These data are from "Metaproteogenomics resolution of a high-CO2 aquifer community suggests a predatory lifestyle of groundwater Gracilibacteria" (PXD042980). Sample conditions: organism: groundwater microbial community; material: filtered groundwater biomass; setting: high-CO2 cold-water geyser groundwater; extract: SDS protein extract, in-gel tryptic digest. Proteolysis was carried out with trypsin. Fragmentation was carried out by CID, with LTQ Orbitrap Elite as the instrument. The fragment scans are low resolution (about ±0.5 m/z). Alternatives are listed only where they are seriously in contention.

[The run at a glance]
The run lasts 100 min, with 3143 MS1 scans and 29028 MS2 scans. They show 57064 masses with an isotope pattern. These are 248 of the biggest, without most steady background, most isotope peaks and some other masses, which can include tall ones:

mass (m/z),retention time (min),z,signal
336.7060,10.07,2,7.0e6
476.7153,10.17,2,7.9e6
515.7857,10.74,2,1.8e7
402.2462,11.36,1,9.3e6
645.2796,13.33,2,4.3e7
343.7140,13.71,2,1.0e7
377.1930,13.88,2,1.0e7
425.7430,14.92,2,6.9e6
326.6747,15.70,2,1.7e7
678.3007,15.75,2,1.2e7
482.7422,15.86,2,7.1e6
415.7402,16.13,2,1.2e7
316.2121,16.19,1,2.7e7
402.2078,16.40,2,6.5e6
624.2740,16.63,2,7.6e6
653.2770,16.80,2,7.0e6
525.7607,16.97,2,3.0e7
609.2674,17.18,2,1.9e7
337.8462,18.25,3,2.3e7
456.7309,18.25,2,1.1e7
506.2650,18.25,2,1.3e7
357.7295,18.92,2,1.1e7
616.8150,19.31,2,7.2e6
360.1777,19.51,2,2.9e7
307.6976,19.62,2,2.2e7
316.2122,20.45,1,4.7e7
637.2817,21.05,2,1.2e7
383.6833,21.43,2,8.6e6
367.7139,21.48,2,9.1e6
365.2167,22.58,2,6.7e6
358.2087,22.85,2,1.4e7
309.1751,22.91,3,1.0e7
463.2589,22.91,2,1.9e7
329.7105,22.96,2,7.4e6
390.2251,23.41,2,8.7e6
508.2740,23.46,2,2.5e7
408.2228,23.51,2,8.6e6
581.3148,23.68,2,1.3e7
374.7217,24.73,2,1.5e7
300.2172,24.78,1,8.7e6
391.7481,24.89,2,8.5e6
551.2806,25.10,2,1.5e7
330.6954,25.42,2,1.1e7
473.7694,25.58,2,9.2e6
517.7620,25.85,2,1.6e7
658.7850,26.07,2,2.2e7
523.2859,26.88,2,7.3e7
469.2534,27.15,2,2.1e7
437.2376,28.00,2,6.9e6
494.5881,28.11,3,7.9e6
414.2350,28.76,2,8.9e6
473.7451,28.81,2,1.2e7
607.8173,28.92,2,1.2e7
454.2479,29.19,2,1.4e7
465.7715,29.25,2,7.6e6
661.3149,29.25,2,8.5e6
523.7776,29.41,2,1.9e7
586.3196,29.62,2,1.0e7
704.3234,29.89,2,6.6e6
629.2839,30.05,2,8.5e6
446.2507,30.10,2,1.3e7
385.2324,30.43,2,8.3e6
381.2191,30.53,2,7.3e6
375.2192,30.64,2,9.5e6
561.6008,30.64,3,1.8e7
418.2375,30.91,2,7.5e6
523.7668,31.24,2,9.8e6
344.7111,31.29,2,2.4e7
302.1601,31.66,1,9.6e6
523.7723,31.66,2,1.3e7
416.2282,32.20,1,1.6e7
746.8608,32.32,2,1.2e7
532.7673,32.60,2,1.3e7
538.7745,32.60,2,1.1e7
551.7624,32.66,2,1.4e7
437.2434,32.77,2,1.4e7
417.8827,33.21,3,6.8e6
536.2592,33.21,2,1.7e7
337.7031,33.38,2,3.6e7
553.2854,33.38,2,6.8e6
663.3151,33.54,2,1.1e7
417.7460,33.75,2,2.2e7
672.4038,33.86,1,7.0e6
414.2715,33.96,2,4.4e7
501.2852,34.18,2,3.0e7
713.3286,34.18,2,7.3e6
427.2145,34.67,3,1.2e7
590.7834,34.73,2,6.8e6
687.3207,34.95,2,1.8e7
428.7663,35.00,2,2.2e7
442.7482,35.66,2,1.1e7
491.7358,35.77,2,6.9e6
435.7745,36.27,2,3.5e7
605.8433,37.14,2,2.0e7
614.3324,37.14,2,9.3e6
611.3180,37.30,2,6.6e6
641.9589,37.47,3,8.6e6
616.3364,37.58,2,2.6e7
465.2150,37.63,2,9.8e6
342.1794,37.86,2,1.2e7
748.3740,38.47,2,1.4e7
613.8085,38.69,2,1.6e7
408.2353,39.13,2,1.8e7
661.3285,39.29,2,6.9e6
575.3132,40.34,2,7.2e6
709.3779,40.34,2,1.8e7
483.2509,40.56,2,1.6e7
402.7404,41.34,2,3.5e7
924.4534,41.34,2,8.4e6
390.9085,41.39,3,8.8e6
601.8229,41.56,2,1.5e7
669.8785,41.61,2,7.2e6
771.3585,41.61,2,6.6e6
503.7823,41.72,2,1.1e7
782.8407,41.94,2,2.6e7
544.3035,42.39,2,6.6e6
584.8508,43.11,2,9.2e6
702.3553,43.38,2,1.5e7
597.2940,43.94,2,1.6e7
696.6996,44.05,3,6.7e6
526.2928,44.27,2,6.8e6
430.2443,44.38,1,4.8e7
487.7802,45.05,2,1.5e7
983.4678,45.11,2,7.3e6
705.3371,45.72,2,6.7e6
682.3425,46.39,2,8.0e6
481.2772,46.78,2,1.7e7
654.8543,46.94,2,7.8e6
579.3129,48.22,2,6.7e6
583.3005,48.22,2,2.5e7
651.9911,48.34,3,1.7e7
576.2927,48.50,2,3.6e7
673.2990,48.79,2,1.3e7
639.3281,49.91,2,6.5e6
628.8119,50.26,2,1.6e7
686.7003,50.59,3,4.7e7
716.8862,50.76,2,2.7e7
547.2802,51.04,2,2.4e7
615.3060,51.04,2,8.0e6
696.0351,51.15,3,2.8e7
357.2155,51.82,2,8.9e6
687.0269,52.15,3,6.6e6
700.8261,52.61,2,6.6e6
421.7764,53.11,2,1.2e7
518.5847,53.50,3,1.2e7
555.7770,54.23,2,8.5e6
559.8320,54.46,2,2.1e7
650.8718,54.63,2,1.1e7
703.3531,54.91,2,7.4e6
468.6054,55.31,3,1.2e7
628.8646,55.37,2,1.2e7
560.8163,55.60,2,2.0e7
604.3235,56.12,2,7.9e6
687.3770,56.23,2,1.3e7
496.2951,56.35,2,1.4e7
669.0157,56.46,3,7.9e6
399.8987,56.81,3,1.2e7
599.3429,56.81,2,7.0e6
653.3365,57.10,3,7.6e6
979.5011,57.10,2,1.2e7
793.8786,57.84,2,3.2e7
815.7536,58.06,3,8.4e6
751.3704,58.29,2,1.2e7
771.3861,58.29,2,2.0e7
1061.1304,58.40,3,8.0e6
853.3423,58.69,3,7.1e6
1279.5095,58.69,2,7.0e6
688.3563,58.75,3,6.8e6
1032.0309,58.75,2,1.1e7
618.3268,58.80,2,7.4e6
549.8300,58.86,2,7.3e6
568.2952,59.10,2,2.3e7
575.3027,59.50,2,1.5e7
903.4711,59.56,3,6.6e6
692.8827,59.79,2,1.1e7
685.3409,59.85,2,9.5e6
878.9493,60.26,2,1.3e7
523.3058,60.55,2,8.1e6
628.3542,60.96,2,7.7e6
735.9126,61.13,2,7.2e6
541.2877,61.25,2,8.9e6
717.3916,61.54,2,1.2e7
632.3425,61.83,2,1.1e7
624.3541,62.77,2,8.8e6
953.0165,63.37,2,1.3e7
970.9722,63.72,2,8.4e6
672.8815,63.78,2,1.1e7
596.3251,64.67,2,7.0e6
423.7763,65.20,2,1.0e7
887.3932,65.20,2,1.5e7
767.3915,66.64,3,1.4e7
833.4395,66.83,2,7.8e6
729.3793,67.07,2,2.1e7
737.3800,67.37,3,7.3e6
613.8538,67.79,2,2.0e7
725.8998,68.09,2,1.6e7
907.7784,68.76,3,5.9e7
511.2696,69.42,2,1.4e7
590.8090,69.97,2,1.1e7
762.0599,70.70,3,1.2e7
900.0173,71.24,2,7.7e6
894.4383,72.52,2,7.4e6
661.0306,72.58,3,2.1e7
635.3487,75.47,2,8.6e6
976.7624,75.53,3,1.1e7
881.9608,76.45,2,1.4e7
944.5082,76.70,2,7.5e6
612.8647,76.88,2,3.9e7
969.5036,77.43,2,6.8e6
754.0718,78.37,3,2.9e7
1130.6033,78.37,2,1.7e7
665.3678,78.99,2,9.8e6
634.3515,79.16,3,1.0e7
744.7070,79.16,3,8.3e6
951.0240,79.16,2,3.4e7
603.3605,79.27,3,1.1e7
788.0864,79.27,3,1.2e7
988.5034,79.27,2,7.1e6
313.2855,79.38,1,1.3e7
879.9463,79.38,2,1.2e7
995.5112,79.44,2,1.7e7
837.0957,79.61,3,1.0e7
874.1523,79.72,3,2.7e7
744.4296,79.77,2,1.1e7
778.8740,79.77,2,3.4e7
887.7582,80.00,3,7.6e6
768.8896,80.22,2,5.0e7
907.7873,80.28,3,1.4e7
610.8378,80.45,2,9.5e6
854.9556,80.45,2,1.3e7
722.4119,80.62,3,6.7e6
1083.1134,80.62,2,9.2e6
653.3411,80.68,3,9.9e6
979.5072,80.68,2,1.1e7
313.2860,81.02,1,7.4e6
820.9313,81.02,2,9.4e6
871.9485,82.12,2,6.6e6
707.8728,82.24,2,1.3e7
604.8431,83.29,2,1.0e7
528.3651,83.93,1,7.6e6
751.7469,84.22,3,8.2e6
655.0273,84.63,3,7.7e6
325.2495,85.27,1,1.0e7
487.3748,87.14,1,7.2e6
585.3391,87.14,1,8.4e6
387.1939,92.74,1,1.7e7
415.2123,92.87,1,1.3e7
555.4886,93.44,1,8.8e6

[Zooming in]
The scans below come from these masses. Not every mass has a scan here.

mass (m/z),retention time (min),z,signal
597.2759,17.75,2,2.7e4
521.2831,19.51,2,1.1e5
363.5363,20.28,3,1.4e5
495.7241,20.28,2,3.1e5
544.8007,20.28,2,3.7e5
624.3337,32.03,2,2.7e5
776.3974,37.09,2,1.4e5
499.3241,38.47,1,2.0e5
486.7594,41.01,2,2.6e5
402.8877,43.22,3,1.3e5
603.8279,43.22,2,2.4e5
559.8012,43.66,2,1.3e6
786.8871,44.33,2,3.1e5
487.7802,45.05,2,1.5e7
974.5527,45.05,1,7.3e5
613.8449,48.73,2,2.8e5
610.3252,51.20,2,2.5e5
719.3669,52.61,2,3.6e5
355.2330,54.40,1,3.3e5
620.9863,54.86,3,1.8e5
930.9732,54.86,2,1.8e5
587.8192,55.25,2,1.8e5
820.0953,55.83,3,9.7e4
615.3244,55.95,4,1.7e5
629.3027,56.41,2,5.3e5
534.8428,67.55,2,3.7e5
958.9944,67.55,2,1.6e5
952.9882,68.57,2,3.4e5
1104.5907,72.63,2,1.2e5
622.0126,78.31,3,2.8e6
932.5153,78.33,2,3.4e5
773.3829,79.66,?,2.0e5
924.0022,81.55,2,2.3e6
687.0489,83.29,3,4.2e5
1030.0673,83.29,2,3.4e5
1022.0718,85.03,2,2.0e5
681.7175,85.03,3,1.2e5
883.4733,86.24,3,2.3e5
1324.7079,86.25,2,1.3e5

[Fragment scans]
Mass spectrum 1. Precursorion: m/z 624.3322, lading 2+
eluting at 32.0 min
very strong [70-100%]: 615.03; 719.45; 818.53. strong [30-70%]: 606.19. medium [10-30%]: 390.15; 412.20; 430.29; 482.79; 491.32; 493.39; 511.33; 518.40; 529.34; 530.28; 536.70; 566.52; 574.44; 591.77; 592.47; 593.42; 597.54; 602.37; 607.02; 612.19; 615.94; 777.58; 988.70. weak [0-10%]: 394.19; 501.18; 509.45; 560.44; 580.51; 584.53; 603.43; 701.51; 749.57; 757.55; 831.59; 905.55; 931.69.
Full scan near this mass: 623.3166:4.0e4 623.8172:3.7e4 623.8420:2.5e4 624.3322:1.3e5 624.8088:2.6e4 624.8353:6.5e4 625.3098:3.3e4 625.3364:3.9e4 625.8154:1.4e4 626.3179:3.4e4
Candidate: TSAGLVVETGSAR (99%)
Peak assignments: y4 at 390.15, y5 at 491.32, y7 at 719.45, y8 at 818.53, y9 at 931.69, y10 at 988.70, b5 at 430.29, b6 at 529.34, b8 at 757.55, y6-18 at 602.37, y7-18 at 701.51, b5-18 at 412.20, b6-18 at 511.33, p-18^2 at 615.03

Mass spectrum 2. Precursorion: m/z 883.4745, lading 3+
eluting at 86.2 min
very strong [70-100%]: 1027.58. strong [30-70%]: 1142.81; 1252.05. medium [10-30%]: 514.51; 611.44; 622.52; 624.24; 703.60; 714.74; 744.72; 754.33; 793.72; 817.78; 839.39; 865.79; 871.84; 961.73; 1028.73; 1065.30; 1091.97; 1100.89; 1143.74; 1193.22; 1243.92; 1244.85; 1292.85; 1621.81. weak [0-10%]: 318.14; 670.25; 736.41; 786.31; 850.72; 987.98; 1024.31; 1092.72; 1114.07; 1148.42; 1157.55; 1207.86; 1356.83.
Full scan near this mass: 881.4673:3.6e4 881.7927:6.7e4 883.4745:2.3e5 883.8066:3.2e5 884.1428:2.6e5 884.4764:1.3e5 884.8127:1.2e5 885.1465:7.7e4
Candidate: SFTISSNEILEALTDPLNSIVSAVK (90%)
Peak assignments: y7 at 703.60, y8 at 817.78, y10 at 1027.58, y10^2 at 514.51, y11 at 1142.81, y12 at 1243.92, y12^2 at 622.52, y13 at 1356.83, y14^2 at 714.74, y21^2 at 1100.89, y22^2 at 1157.55, y23^2 at 1207.86, b12 at 1292.85, b14^2 at 754.33, b15 at 1621.81, b24^2 at 1252.05, y13-18^2 at 670.25, y21-18^2 at 1091.97, y22-18^2 at 1148.42, b9-18 at 961.73, b23-18^2 at 1193.22, y10 13C at 1028.73, y11 13C at 1143.74, y12 13C at 1244.85

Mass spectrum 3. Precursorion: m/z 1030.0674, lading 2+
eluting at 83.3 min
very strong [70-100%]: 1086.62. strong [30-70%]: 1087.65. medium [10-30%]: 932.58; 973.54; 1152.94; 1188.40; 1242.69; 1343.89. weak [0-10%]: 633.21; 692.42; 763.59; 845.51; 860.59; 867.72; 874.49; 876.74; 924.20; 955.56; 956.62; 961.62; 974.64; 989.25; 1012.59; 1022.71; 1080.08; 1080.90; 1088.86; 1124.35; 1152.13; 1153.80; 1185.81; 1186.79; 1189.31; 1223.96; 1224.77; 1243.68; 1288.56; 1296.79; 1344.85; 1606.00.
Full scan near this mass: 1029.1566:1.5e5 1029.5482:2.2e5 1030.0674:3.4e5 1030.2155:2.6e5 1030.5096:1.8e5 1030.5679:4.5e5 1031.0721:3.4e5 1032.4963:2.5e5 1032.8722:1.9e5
Candidate: IVLQDFTGVPLLADLAAM(ox)R (95%)
Peak assignments: y6 at 692.42, y7 at 763.59, y10 at 1086.62, y11 at 1185.81, y12 at 1242.69, y13 at 1343.89, y15 at 1606.00, y16^2 at 867.72, y17^2 at 924.20, b8 at 874.49, b9 at 973.54, b12 at 1296.79, b9-18 at 955.56, b9 13C at 974.64, y10 13C at 1087.65, y11 13C at 1186.79, y12 13C at 1243.68, y13 13C at 1344.85

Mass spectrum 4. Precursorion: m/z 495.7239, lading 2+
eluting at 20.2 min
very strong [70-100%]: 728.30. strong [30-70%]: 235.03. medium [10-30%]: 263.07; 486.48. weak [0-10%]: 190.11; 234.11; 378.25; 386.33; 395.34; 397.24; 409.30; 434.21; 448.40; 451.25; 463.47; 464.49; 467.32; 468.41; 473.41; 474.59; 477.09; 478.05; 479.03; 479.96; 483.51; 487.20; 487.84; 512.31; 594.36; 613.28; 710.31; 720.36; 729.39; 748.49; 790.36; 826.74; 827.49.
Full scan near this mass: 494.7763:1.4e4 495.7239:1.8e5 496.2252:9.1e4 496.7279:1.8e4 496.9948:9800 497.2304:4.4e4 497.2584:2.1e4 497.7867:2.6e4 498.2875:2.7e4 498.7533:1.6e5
Candidate: YVDTDYSK (99%)
Peak assignments: y3 at 397.24, y4 at 512.31, y5 at 613.28, y6 at 728.30, y7 at 827.49, b2 at 263.07, b3 at 378.25, b5 at 594.36, y6-18 at 710.31, a2 at 235.03, p-18^2 at 486.48

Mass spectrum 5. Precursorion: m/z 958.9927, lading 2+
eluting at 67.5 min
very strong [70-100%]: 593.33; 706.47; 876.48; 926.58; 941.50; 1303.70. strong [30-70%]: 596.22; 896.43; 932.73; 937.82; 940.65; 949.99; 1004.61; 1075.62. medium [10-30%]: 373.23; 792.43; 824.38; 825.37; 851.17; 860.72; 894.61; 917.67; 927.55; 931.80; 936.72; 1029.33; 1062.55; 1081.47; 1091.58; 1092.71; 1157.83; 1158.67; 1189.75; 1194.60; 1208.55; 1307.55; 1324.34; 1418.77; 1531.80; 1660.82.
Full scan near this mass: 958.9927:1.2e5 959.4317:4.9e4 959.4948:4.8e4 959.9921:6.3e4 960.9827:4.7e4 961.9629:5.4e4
Candidate: QQELDNNAQGILGYVVR (99%)
Peak assignments: y3 at 373.23, y5 at 593.33, y6 at 706.47, y8 at 876.48, y9 at 1004.61, y10 at 1075.62, y11 at 1189.75, y12 at 1303.70, y13 at 1418.77, y14 at 1531.80, y15 at 1660.82, b5-18 at 596.22, b7-18 at 824.38, b7-17 at 825.37, b8-17 at 896.43, b10-17 at 1081.47, b11-17 at 1194.60, b12-17 at 1307.55, p-18^2 at 949.99

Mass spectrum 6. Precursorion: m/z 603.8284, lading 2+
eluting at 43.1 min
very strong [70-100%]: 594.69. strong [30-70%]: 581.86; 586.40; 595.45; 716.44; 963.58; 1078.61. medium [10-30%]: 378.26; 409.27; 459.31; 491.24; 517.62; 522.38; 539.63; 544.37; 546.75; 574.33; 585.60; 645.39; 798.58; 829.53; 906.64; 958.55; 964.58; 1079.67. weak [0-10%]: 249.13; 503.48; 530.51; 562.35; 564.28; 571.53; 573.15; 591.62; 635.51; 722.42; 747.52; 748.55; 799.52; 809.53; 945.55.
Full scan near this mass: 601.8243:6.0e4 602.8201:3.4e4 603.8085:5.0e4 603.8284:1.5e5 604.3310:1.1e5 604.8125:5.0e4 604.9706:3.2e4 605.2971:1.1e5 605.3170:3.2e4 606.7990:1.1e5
Candidate: KDGPSSLIFSR (99%)
Peak assignments: y3 at 409.27, y4 at 522.38, y5 at 635.51, y6 at 722.42, y7 at 809.53, y8 at 906.64, y9 at 963.58, y10 at 1078.61, b8 at 798.58, a6 at 544.37, p-18^2 at 594.69, b8 13C at 799.52, y9 13C at 964.58, y10 13C at 1079.67

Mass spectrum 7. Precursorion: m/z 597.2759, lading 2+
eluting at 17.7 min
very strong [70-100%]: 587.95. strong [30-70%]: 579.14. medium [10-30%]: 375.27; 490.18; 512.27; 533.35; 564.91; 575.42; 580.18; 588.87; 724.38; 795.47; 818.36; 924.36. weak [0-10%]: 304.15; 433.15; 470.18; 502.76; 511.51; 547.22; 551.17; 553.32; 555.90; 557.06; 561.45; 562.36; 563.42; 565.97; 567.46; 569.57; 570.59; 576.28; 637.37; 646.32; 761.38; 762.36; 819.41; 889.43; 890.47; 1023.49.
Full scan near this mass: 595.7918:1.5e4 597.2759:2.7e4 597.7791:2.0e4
Candidate: AVVEASM(ox)GEER (99%)
Peak assignments: y2 at 304.15, y3 at 433.15, y4 at 490.18, y5 at 637.37, y6 at 724.38, y7 at 795.47, y8 at 924.36, y9 at 1023.49, y9^2 at 512.27, b5 at 470.18, b8 at 761.38, p-18^2 at 587.95, b8 13C at 762.36

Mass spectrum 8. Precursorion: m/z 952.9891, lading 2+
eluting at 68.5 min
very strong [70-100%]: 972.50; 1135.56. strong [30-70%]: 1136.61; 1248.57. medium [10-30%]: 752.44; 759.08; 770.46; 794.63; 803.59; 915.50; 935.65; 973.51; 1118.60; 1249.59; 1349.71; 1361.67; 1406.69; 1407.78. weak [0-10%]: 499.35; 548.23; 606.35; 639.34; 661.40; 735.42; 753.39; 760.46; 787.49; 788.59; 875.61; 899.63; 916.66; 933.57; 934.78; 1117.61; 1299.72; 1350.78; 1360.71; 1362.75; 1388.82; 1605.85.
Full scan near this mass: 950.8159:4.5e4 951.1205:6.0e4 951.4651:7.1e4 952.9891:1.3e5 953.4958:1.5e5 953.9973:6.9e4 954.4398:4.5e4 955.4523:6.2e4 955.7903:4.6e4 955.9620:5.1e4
Candidate: WLAQGTIYPDVIESAGGK (85%)
Peak assignments: y6 at 548.23, y7 at 661.40, y8 at 760.46, y9 at 875.61, y10 at 972.50, y11 at 1135.56, y12 at 1248.57, y13 at 1349.71, y14 at 1406.69, y16 at 1605.85, y16^2 at 803.59, b4 at 499.35, b7 at 770.46, b8 at 933.57, y11-17 at 1118.60, y14-18 at 1388.82, y15-18^2 at 759.08, y16-18^2 at 794.63, b6-18 at 639.34, b7-18 at 752.44, b8-18 at 915.50, b8-18 13C at 916.66, y10 13C at 973.51, y11 13C at 1136.61, y12 13C at 1249.59, y13 13C at 1350.78, y14 13C at 1407.78

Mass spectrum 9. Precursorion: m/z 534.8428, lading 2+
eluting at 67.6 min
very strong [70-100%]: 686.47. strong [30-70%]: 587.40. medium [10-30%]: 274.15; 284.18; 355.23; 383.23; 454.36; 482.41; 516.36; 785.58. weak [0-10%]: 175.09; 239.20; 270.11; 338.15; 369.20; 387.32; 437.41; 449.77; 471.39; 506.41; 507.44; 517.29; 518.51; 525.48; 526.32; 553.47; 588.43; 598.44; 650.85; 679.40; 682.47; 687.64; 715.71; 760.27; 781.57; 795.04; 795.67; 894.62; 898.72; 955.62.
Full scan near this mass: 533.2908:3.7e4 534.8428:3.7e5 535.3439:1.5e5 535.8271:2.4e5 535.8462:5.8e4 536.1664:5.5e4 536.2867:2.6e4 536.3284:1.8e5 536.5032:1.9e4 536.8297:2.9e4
Candidate: LGLVVAELVR (99%)
Peak assignments: y1 at 175.09, y2 at 274.15, y3 at 387.32, y4 at 516.36, y5 at 587.40, y6 at 686.47, y7 at 785.58, y8 at 898.72, y9 at 955.62, b3 at 284.18, b4 at 383.23, b5 at 482.41, b6 at 553.47, b7 at 682.47, b8 at 795.67, b9 at 894.62, a4 at 355.23, a5 at 454.36, y4 13C at 517.29, y5 13C at 588.43, y6 13C at 687.64

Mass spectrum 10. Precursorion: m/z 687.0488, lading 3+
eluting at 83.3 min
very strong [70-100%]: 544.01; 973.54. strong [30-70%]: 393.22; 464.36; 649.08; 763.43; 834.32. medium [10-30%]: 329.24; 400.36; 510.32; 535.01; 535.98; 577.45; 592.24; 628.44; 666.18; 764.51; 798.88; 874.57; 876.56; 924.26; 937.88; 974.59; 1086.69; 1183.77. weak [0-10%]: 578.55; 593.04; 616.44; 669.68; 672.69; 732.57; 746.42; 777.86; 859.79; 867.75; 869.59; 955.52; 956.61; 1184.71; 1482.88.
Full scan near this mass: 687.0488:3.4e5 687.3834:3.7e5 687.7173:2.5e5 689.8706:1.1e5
Same neutral mass as scan 3, in a different charge state and at about the same time. The peaks in common include scan 3's b8, y7, y10, y16^2 and y17^2.
Candidate: IVLQDFTGVPLLADLAAM(ox)R (95%)
Peak assignments: y3 at 393.22, y4 at 464.36, y5 at 577.45, y7 at 763.43, y8 at 876.56, y10 at 1086.69, y10^2 at 544.01, y13^2 at 672.69, y16^2 at 867.75, y17^2 at 924.26, b8 at 874.57, b10^2 at 535.98, b11 at 1183.77, b11^2 at 592.24, b12^2 at 649.08, b14 at 1482.88, b15^2 at 798.88, b16^2 at 834.32, b17^2 at 869.59, y7-17 at 746.42, y10-18^2 at 535.01, b9-18 at 955.52, b9-17 at 956.61, y18^2 or b9 at 973.54, y7 13C at 764.51, b11 13C at 1184.71

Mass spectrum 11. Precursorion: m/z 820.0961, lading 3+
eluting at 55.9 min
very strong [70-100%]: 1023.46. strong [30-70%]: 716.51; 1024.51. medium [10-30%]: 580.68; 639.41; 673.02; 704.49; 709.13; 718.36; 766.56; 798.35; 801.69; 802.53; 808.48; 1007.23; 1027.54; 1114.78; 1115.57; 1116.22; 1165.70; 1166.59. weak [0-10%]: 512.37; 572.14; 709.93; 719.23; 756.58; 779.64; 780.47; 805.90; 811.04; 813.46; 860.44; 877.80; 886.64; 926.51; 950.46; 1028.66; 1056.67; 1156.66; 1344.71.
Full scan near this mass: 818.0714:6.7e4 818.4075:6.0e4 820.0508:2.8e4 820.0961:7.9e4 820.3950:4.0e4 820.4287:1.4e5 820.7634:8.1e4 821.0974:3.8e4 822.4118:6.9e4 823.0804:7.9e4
Candidate: KTSELQQLVSPSHPLSSPGYFR (99%)
Peak assignments: y5 at 639.41, y7 at 813.46, y8 at 926.51, y9 at 1023.46, y9^2 at 512.37, y12 at 1344.71, y12^2 at 673.02, y13^2 at 716.51, y16^2 at 886.64, y18^2 at 1007.23, y21^2 at 1165.70, b9 at 1027.54, b13^2 at 718.36, y21-18^2 at 1156.66, b7-17 at 798.35, y9 13C at 1024.51, b9 13C at 1028.66

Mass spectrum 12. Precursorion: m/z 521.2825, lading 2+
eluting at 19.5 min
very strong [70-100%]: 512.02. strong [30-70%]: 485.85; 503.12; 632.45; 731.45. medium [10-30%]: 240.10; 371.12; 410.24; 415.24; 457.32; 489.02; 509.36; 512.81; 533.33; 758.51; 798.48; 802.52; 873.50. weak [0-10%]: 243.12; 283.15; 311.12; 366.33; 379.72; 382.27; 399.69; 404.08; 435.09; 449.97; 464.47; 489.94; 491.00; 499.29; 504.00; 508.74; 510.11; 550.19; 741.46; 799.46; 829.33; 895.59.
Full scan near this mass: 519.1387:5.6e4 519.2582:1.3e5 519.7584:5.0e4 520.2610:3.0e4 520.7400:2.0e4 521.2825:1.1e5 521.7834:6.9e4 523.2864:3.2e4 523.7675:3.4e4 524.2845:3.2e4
Candidate: APAAVVEQEK (99%)
Peak assignments: y4 at 533.33, y5 at 632.45, y6 at 731.45, y6^2 at 366.33, y7 at 802.52, y8 at 873.50, y9^2 at 485.85, b3 at 240.10, b4 at 311.12, b5 at 410.24, b6 at 509.36, b9 at 895.59, a4 at 283.15, a5 at 382.27, p-18^2 at 512.02

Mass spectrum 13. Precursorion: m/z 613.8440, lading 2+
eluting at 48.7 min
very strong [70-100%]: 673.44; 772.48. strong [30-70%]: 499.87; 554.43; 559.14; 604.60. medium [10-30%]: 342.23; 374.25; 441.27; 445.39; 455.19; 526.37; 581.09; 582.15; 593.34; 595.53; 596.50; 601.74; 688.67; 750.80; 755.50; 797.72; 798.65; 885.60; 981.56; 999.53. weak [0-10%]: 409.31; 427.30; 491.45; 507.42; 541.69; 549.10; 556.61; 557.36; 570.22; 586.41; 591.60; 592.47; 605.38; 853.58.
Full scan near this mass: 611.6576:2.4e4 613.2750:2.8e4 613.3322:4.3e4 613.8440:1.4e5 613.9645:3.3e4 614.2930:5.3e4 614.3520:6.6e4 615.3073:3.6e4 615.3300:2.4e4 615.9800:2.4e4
Candidate: IDLLVNNAQAR (99%)
Peak assignments: y3 at 374.25, y4 at 445.39, y6 at 673.44, y7 at 772.48, y8 at 885.60, y9^2 at 499.87, b3 at 342.23, b5 at 554.43, b8 at 853.58, b9 at 981.56, y4-18 or a4 at 427.30, p-18^2 at 604.60

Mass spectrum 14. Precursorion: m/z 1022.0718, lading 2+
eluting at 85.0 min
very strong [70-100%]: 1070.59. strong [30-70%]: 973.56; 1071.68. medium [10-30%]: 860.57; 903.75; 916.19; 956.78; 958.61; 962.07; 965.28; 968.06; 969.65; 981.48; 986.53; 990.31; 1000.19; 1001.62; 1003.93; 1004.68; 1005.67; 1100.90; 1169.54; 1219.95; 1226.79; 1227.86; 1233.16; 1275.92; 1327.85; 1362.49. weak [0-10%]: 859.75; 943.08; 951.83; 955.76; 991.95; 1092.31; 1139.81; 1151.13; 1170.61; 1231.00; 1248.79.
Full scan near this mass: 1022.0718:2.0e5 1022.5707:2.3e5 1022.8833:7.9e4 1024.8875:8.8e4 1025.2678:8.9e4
Against scan 3, this peptide measures about 15.99 Da lighter. Shifted by that mass, divided by the ion's charge: that scan's y10 to 1070.59, y11 to 1169.54, y12 to 1226.79, y13 to 1327.85, y17^2 to 916.19.
Candidate: IVLQDFTGVPLLADLAAMR (95%) / VILQDFTGVPLLADLAAMR (5%)
The evidence is split between these peptides.
Peak assignments (top candidate): y8 at 860.57, y9 at 973.56, y10 at 1070.59, y11 at 1169.54, y12 at 1226.79, y13 at 1327.85, y17^2 at 916.19, y10 13C at 1071.68, y11 13C at 1170.61, y12 13C at 1227.86

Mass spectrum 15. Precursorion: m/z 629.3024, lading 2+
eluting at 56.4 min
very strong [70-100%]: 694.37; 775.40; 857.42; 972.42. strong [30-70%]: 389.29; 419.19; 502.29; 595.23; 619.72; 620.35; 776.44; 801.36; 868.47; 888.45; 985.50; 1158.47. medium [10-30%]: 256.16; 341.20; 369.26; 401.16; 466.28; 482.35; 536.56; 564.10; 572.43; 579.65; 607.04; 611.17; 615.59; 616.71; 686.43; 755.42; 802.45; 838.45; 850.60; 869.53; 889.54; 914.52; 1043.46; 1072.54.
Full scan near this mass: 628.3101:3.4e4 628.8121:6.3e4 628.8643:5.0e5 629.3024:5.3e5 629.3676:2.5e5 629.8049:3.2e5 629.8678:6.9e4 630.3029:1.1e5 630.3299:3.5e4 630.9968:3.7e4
Candidate: VN(deam)ADYVEAFTK (99%)
Peak assignments: y4 at 466.28, y5 at 595.23, y6 at 694.37, y7 at 857.42, y8 at 972.42, y9 at 1043.46, y10 at 1158.47, y10^2 at 579.65, b4 at 401.16, b5 at 564.10, p-18^2 at 620.35

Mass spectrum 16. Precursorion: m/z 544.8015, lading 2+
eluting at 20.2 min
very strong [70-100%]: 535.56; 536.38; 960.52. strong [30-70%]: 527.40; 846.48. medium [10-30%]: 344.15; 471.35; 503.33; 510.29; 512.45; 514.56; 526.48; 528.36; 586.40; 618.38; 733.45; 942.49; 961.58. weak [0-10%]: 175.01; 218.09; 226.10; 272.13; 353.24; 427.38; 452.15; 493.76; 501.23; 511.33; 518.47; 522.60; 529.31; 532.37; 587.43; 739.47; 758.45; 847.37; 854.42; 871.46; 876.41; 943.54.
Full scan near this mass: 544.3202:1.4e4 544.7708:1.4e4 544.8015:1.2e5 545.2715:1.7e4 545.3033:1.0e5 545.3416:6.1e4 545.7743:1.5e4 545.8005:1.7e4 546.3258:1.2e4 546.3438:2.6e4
Candidate: KNLDDATIAK (99%)
Peak assignments: y2 at 218.09, y5 at 503.33, y6 at 618.38, y7 at 733.45, y8 at 846.48, y9 at 960.52, b4 at 471.35, b5 at 586.40, b7 at 758.45, b8 at 871.46, b9 at 942.49, b2-17 at 226.10, b8-17 at 854.42, p-18^2 at 535.56, b5 13C at 587.43, y8 13C at 847.37, y9 13C at 961.58

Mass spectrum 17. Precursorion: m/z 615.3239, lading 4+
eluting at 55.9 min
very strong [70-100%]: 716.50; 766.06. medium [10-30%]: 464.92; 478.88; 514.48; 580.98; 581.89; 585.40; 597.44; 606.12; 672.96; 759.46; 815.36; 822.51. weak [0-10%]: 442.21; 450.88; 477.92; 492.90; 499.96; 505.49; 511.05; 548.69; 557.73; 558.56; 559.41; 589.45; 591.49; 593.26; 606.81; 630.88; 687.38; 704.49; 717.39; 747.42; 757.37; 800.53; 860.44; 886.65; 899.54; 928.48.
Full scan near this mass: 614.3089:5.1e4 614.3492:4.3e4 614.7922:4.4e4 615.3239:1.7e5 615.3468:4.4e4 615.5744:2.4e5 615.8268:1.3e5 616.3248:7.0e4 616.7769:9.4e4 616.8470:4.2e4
Same neutral mass as scan 11, at another charge and at about the same time. Recurring here: that scan's y12^2, y13^2 and y16^2.
Candidate: KTSELQQLVSPSHPLSSPGYFR (90%)
Peak assignments: y10^2 at 580.98, y12^2 at 672.96, y13^2 at 716.50, y14^2 at 766.06, y15^2 at 822.51, y16^2 at 886.65, b5 at 559.41, b6 at 687.38, b7 at 815.36, b8 at 928.48, b8^2 at 464.92, b9^2 at 514.48, b11^2 at 606.81, b11-18^2 at 597.44

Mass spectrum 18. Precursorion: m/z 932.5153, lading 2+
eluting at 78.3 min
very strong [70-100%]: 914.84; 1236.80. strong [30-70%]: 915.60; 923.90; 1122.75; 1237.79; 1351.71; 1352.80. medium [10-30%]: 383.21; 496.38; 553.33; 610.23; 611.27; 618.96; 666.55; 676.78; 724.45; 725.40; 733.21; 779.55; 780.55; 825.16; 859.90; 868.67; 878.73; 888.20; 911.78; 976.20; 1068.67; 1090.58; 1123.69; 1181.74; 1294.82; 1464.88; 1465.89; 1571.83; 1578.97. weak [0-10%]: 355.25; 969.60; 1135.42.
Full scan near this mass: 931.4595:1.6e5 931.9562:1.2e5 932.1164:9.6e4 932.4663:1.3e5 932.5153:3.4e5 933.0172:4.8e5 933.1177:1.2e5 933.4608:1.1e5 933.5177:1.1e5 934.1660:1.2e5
Candidate: QSALLDNPFVLLYDKK (99%)
Peak assignments: y4 at 553.33, y5 at 666.55, y6 at 779.55, y7 at 878.73, y9 at 1122.75, y10 at 1236.80, y10^2 at 618.96, y11 at 1351.71, y11^2 at 676.78, y12 at 1464.88, y12^2 at 733.21, y14^2 at 825.16, y15^2 at 868.67, b4-17 at 383.21, b5-17 at 496.38, b7-18 at 724.45, b9-17 at 969.60, b10-17 at 1068.67, b11-17 at 1181.74, b12-17 at 1294.82, b14-18 at 1571.83, p-18^2 at 923.90, y6 13C at 780.55, y9 13C at 1123.69, y10 13C at 1237.79, y11 13C at 1352.80, y12 13C at 1465.89

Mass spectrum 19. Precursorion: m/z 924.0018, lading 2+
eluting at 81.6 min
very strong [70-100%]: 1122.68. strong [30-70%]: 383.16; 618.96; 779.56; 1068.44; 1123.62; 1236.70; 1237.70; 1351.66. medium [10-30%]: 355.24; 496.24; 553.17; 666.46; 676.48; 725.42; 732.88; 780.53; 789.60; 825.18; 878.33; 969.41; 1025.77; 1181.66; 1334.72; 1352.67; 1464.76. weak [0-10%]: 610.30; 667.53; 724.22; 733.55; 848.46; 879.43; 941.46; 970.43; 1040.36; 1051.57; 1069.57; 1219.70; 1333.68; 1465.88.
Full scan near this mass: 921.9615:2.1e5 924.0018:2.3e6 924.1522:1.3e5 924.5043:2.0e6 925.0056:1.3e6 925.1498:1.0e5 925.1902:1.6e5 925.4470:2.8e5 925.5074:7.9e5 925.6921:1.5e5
Compared with scan 18, the neutral mass is about 17.03 Da lighter. Recurring here: that scan's y9, y10, y10^2, y11, y11^2, y12, y12^2 and y14^2.
Candidate: (pyro)-QSALLDNPFVLLYDKK (99%)
Peak assignments: y4 at 553.17, y5 at 666.46, y6 at 779.56, y7 at 878.33, y8 at 1025.77, y9 at 1122.68, y10 at 1236.70, y10^2 at 618.96, y11 at 1351.66, y11^2 at 676.48, y12 at 1464.76, y12^2 at 732.88, y13^2 at 789.60, y14^2 at 825.18, b4 at 383.16, b5 at 496.24, b7 at 725.42, b9 at 969.41, b10 at 1068.44, b11 at 1181.66, y10-17 at 1219.70, y11-18 at 1333.68, y11-17 at 1334.72, b10-17 at 1051.57, a4 at 355.24, a9 at 941.46, a10 at 1040.36, y5 13C at 667.53, y6 13C at 780.53, y7 13C at 879.43, b9 13C at 970.43, b10 13C at 1069.57, y9 13C at 1123.62, y10 13C at 1237.70, y11 13C at 1352.67, y12 13C at 1465.88

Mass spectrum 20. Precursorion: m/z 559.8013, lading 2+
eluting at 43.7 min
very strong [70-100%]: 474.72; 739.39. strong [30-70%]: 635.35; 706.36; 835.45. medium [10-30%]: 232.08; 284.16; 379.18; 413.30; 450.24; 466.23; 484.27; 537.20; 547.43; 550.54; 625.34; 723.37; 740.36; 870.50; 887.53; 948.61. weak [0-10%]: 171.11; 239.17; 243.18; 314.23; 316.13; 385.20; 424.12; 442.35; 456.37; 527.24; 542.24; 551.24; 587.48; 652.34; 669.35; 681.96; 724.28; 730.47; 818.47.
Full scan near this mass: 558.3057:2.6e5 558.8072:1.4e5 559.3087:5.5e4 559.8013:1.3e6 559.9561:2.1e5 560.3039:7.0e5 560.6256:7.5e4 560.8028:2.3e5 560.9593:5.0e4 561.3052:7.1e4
Candidate: AVIEAANAFGR (99%)
Peak assignments: y2 at 232.08, y3 at 379.18, y4 at 450.24, y6 at 635.35, y7 at 706.36, y8 at 835.45, y9 at 948.61, y9^2 at 474.72, b2 at 171.11, b3 at 284.16, b4 at 413.30, b5 at 484.27, b7 at 669.35, b9 at 887.53, y8-17 at 818.47, b5-18 at 466.23, b7-17 at 652.34, b8-17 at 723.37, b9-17 at 870.50, a4 at 385.20, a5 at 456.37, a6 at 527.24, b8-17 13C at 724.28

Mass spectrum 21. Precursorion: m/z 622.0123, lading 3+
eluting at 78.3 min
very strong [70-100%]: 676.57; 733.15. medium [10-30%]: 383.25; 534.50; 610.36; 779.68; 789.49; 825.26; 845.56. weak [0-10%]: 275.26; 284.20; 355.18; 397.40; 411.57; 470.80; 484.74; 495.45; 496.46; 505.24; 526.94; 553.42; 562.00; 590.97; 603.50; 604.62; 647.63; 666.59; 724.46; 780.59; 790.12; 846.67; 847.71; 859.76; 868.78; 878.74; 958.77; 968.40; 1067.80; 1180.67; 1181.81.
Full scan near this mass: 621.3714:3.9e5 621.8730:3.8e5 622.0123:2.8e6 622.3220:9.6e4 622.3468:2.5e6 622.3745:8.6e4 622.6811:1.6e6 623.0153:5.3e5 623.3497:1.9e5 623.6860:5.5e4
The same neutral mass as scan 18, in a different charge state and at about the same time. Shared peaks include that scan's y4, y5, y6, y7, y11^2, y12^2, y14^2 and y15^2.
Candidate: QSALLDNPFVLLYDKK (99%)
Peak assignments: y2 at 275.26, y4 at 553.42, y5 at 666.59, y6 at 779.68, y7 at 878.74, y9^2 at 562.00, y11^2 at 676.57, y12^2 at 733.15, y13^2 at 789.49, y14^2 at 825.26, y15^2 at 868.78, b5-18 at 495.45, b5-17 at 496.46, b8-18^2 at 411.57, b10-18 at 1067.80, b10-18^2 at 534.50, b11-18^2 at 590.97, b12-18^2 at 647.63

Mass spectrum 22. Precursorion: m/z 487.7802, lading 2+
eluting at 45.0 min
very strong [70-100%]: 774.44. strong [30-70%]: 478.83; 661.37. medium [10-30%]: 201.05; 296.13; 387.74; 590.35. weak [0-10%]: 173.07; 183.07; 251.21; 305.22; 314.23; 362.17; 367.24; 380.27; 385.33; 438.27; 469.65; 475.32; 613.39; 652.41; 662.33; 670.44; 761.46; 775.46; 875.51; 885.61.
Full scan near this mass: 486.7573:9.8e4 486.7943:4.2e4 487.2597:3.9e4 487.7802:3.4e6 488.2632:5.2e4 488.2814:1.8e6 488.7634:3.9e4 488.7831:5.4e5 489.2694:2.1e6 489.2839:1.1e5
Candidate: VTLADLGSAK (99%)
Peak assignments: y3 at 305.22, y4 at 362.17, y5 at 475.32, y6 at 590.35, y7 at 661.37, y8 at 774.44, y8^2 at 387.74, y9 at 875.51, y9^2 at 438.27, b2 at 201.05, b3 at 314.23, b4 at 385.33, b6 at 613.39, b7 at 670.44, b2-18 at 183.07, b4-18 at 367.24, b7-18 at 652.41, a2 at 173.07, b3-18 or y6^2 at 296.13, p-18^2 at 478.83, y7 13C at 662.33, y8 13C at 775.46

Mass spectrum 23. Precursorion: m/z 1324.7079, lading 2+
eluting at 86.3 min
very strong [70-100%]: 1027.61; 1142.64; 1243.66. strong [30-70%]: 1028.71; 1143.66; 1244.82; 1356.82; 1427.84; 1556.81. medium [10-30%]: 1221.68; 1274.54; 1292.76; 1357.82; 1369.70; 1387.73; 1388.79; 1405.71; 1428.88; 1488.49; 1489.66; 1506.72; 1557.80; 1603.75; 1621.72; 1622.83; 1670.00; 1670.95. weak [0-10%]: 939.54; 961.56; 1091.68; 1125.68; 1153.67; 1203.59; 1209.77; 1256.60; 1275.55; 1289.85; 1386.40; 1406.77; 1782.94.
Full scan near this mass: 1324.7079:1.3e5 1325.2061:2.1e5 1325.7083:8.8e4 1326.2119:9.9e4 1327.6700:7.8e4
The same neutral mass as scan 2, in a different charge state and at about the same time. Recurring here: that scan's b12, b15, y10, y11, y12 and y13.
Candidate: SFTISSNEILEALTDPLNSIVSAVK (90%)
Peak assignments: y10 at 1027.61, y11 at 1142.64, y12 at 1243.66, y13 at 1356.82, y14 at 1427.84, y15 at 1556.81, y16 at 1670.00, y17 at 1782.94, b11 at 1221.68, b12 at 1292.76, b13 at 1405.71, b14 at 1506.72, b15 at 1621.72, y11-17 at 1125.68, y21-18^2 at 1091.68, b9-18 at 961.56, b11-18 at 1203.59, b12-18 at 1274.54, b13-18 at 1387.73, b14-17 at 1489.66, b15-18 at 1603.75, y10 13C at 1028.71, y11 13C at 1143.66, y12 13C at 1244.82, b12-18 13C at 1275.55, y13 13C at 1357.82, b13-18 13C at 1388.79, b13 13C at 1406.77, y14 13C at 1428.88, y15 13C at 1557.80, b15 13C at 1622.83, y16 13C at 1670.95

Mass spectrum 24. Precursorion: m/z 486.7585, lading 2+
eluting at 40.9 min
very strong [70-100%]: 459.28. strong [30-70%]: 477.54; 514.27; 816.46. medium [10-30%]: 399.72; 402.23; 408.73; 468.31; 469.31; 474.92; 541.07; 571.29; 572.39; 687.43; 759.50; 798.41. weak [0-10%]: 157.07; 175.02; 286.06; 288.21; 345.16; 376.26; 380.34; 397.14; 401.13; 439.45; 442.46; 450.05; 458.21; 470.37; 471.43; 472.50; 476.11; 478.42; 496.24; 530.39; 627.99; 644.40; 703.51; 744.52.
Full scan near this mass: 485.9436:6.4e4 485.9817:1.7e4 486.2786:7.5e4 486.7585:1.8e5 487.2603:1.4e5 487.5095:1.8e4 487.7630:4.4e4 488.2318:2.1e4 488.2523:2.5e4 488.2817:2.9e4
Candidate: IVGEDGGGLR (98%)
Peak assignments: y1 at 175.02, y2 at 288.21, y3 at 345.16, y4 at 402.23, y5 at 459.28, b5 at 514.27, b6 at 571.29, b9 at 798.41, y1-18 at 157.07, b5-18 at 496.24, p-18^2 at 477.54

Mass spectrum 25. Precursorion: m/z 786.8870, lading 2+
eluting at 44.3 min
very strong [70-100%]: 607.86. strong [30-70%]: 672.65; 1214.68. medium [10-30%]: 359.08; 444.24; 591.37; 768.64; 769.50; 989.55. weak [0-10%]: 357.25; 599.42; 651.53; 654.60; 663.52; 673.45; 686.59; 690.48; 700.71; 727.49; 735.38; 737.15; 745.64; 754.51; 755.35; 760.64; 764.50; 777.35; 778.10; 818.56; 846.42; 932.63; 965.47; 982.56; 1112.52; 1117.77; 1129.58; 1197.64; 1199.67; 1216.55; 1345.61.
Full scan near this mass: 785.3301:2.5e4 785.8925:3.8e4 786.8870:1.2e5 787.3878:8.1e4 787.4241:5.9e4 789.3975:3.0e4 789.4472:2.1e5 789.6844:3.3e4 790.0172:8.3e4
Candidate: NDEPQGNQVFSPLK (99%)
Peak assignments: y3 at 357.25, y4 at 444.24, y5 at 591.37, y6 at 690.48, y7 at 818.56, y8 at 932.63, y9 at 989.55, y10 at 1117.77, y11 at 1214.68, y11^2 at 607.86, y12^2 at 672.65, b3 at 359.08, b7 at 755.35, b9 at 982.56, b10 at 1129.58, b11 at 1216.55, y11-17 at 1197.64, b9-17 at 965.47, b10-17 at 1112.52, p-18^2 at 778.10

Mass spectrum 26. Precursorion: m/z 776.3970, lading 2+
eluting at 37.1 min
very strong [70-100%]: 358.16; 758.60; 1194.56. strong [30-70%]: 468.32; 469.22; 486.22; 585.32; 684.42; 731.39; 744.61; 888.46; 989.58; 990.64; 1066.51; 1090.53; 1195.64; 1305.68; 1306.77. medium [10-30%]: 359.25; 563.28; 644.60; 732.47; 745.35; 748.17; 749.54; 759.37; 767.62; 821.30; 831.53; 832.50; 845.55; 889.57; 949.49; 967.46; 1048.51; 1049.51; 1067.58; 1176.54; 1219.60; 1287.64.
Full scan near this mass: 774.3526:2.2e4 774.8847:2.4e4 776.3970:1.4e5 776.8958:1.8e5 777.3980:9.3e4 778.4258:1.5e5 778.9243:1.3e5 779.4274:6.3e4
Candidate: M(ox)VSQTTGFVVQPNK (99%)
Peak assignments: y3 at 358.16, y4 at 486.22, y5 at 585.32, y6 at 684.42, y7 at 831.53, y8 at 888.46, y9 at 989.58, y10 at 1090.53, y12 at 1305.68, b5 at 563.28, b9 at 967.46, b10 at 1066.51, b11 at 1194.56, y4-18 at 468.32, y4-17 at 469.22, y12-18 at 1287.64, b9-18 at 949.49, b10-18 at 1048.51, b10-17 at 1049.51, b11-18 at 1176.54, p-18^2 at 767.62, y3 13C at 359.25, y8 13C at 889.57, y9 13C at 990.64, b10 13C at 1067.58, b11 13C at 1195.64, y12 13C at 1306.77

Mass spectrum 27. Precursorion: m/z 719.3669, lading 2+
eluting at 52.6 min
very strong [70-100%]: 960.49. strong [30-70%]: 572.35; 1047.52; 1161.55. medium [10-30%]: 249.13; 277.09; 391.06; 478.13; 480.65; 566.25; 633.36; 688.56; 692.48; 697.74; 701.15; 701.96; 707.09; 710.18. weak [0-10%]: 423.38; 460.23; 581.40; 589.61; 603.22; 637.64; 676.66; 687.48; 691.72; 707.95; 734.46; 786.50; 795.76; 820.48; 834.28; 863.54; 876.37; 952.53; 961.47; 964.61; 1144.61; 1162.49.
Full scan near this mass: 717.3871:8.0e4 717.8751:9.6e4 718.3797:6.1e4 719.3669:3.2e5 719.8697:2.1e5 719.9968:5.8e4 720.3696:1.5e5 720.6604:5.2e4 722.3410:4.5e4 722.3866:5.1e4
Candidate: YLNSPETPLFEK (99%)
Peak assignments: y5 at 633.36, y6 at 734.46, y7 at 863.54, y8 at 960.49, y8^2 at 480.65, y9 at 1047.52, y10 at 1161.55, y10^2 at 581.40, b2 at 277.09, b3 at 391.06, b4 at 478.13, y10-18^2 at 572.35, b4-18 at 460.23, a2 at 249.13, b10-18 or y10-17 at 1144.61, p-18^2 at 710.18, y8 13C at 961.47

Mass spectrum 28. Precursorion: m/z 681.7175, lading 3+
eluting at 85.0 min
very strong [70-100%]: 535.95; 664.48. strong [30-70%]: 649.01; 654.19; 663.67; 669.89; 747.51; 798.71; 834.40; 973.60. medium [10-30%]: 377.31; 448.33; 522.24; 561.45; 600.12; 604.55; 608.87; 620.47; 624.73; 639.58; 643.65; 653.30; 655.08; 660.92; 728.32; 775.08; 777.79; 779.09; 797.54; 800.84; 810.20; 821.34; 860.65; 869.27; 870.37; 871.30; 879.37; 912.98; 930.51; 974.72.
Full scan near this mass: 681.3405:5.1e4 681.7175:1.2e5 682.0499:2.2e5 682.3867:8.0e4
Compared with scan 10, this peptide measures about 15.99 Da lighter. Recurring here: scan 10's b12^2, b15^2 and b16^2. Shifted by that mass: that scan's y3 to 377.31, y4 to 448.33, y5 to 561.45, y7 to 747.51, y8 to 860.65.
Candidate: IVLQDFTGVPLLADLAAMR (80%) / VILQDFTGVPLLADLAAMR (5%)
The evidence is split between these peptides.
Peak assignments (top candidate): y3 at 377.31, y4 at 448.33, y5 at 561.45, y7 at 747.51, y8 at 860.65, y13^2 at 664.48, b12^2 at 649.01, b15^2 at 798.71, b16^2 at 834.40, y10^2 or b10^2 at 535.95, y9 or b9 at 973.60

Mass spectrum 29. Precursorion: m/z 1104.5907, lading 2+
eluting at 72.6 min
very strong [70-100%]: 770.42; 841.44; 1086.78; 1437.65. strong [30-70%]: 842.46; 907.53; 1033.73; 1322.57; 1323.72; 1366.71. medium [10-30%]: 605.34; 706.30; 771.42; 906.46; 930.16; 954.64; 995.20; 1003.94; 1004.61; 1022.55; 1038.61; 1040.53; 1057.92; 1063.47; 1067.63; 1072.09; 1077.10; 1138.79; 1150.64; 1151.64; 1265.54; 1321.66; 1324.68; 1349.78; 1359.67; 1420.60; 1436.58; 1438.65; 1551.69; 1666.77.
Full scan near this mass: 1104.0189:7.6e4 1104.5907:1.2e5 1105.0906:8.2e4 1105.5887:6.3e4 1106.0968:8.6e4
Candidate: NGQAGITKALVSITFDNSDKK with an M+1 precursor (70%) / N(deam)GQAGITKALVSITFDNSDKK (5%)
A deamidated peptide is hard to tell from a heavier isotope of the unmodified one.
Peak assignments (top candidate): y6 at 706.30, y9 at 1067.63, y12 at 1366.71, y13 at 1437.65, y15 at 1666.77, b8 at 770.42, b9 at 841.44, y12-17 at 1349.78, b8 13C at 771.42, b9 13C at 842.46, y13 13C at 1438.65

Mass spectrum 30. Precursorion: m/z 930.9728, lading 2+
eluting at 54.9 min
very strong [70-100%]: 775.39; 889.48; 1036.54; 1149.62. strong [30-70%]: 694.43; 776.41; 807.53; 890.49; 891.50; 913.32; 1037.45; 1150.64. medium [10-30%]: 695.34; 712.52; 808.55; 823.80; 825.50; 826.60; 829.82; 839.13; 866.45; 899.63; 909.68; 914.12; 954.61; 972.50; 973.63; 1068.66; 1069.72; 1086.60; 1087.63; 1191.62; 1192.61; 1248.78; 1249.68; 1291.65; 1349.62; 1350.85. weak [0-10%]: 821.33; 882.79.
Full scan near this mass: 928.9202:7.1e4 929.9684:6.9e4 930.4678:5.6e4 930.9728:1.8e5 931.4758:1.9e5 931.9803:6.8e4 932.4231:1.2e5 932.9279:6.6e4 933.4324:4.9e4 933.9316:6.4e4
Candidate: AIQQATVLFNPDTGETR (90%)
Peak assignments: y7 at 775.39, y8 at 889.48, y9 at 1036.54, y10 at 1149.62, y11 at 1248.78, y12 at 1349.62, y15^2 at 839.13, b7 at 712.52, b8 at 825.50, b9 at 972.50, b10 at 1086.60, b7-18 at 694.43, b8-18 at 807.53, b9-18 at 954.61, b10-18 at 1068.66, y7 13C at 776.41, b8-18 13C at 808.55, b8 13C at 826.60, y8 13C at 890.49, b9 13C at 973.63, y9 13C at 1037.45, b10 13C at 1087.63, y10 13C at 1150.64

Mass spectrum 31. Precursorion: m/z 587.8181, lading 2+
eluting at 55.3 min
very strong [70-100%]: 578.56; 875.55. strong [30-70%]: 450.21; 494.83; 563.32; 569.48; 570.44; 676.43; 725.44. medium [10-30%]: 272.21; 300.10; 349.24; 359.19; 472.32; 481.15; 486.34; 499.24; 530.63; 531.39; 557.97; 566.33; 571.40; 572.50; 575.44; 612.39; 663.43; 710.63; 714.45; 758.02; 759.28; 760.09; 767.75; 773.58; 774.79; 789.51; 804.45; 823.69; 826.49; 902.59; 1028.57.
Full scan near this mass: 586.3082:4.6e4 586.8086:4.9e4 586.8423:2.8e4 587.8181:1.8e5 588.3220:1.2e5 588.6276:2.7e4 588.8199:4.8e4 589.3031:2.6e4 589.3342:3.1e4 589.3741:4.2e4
Candidate: DAIAQILTN(deam)SK (95%)
Peak assignments: y3 at 349.24, y4 at 450.21, y5 at 563.32, y6 at 676.43, y7 at 804.45, y8 at 875.55, y9^2 at 494.83, b3 at 300.10, b5 at 499.24, b6 at 612.39, b7 at 725.44, b8 at 826.49, b10 at 1028.57, a3 at 272.21, p-18^2 at 578.56

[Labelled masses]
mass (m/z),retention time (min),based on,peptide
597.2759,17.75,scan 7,AVVEASM(ox)GEER
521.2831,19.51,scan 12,APAAVVEQEK
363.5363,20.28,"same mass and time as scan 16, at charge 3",KNLDDATIAK
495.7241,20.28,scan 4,YVDTDYSK
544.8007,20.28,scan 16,KNLDDATIAK
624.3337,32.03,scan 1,TSAGLVVETGSAR
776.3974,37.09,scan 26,M(ox)VSQTTGFVVQPNK
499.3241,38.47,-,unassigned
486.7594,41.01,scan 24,IVGEDGGGLR
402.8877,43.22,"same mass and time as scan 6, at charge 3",KDGPSSLIFSR
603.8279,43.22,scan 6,KDGPSSLIFSR
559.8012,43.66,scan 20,AVIEAANAFGR
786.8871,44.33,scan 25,NDEPQGNQVFSPLK
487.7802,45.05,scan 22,VTLADLGSAK
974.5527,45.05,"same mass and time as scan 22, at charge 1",VTLADLGSAK
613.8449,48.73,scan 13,IDLLVNNAQAR
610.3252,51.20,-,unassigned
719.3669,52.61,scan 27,YLNSPETPLFEK
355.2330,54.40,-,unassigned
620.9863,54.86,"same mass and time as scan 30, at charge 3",AIQQATVLFNPDTGETR
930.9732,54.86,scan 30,AIQQATVLFNPDTGETR
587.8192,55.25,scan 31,DAIAQILTN(deam)SK
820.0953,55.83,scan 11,KTSELQQLVSPSHPLSSPGYFR
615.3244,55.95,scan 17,KTSELQQLVSPSHPLSSPGYFR
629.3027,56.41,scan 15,VN(deam)ADYVEAFTK
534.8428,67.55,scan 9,LGLVVAELVR
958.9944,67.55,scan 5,QQELDNNAQGILGYVVR
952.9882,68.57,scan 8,WLAQGTIYPDVIESAGGK
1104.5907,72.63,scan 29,NGQAGITKALVSITFDNSDKK with an M+1 precursor (uncertain)
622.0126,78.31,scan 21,QSALLDNPFVLLYDKK
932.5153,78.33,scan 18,QSALLDNPFVLLYDKK
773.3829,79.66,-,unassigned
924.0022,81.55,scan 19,(pyro)-QSALLDNPFVLLYDKK
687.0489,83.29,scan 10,IVLQDFTGVPLLADLAAM(ox)R
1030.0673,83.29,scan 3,IVLQDFTGVPLLADLAAM(ox)R
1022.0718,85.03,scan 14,IVLQDFTGVPLLADLAAMR
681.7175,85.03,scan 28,IVLQDFTGVPLLADLAAMR (uncertain)
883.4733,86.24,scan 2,SFTISSNEILEALTDPLNSIVSAVK
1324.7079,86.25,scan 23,SFTISSNEILEALTDPLNSIVSAVK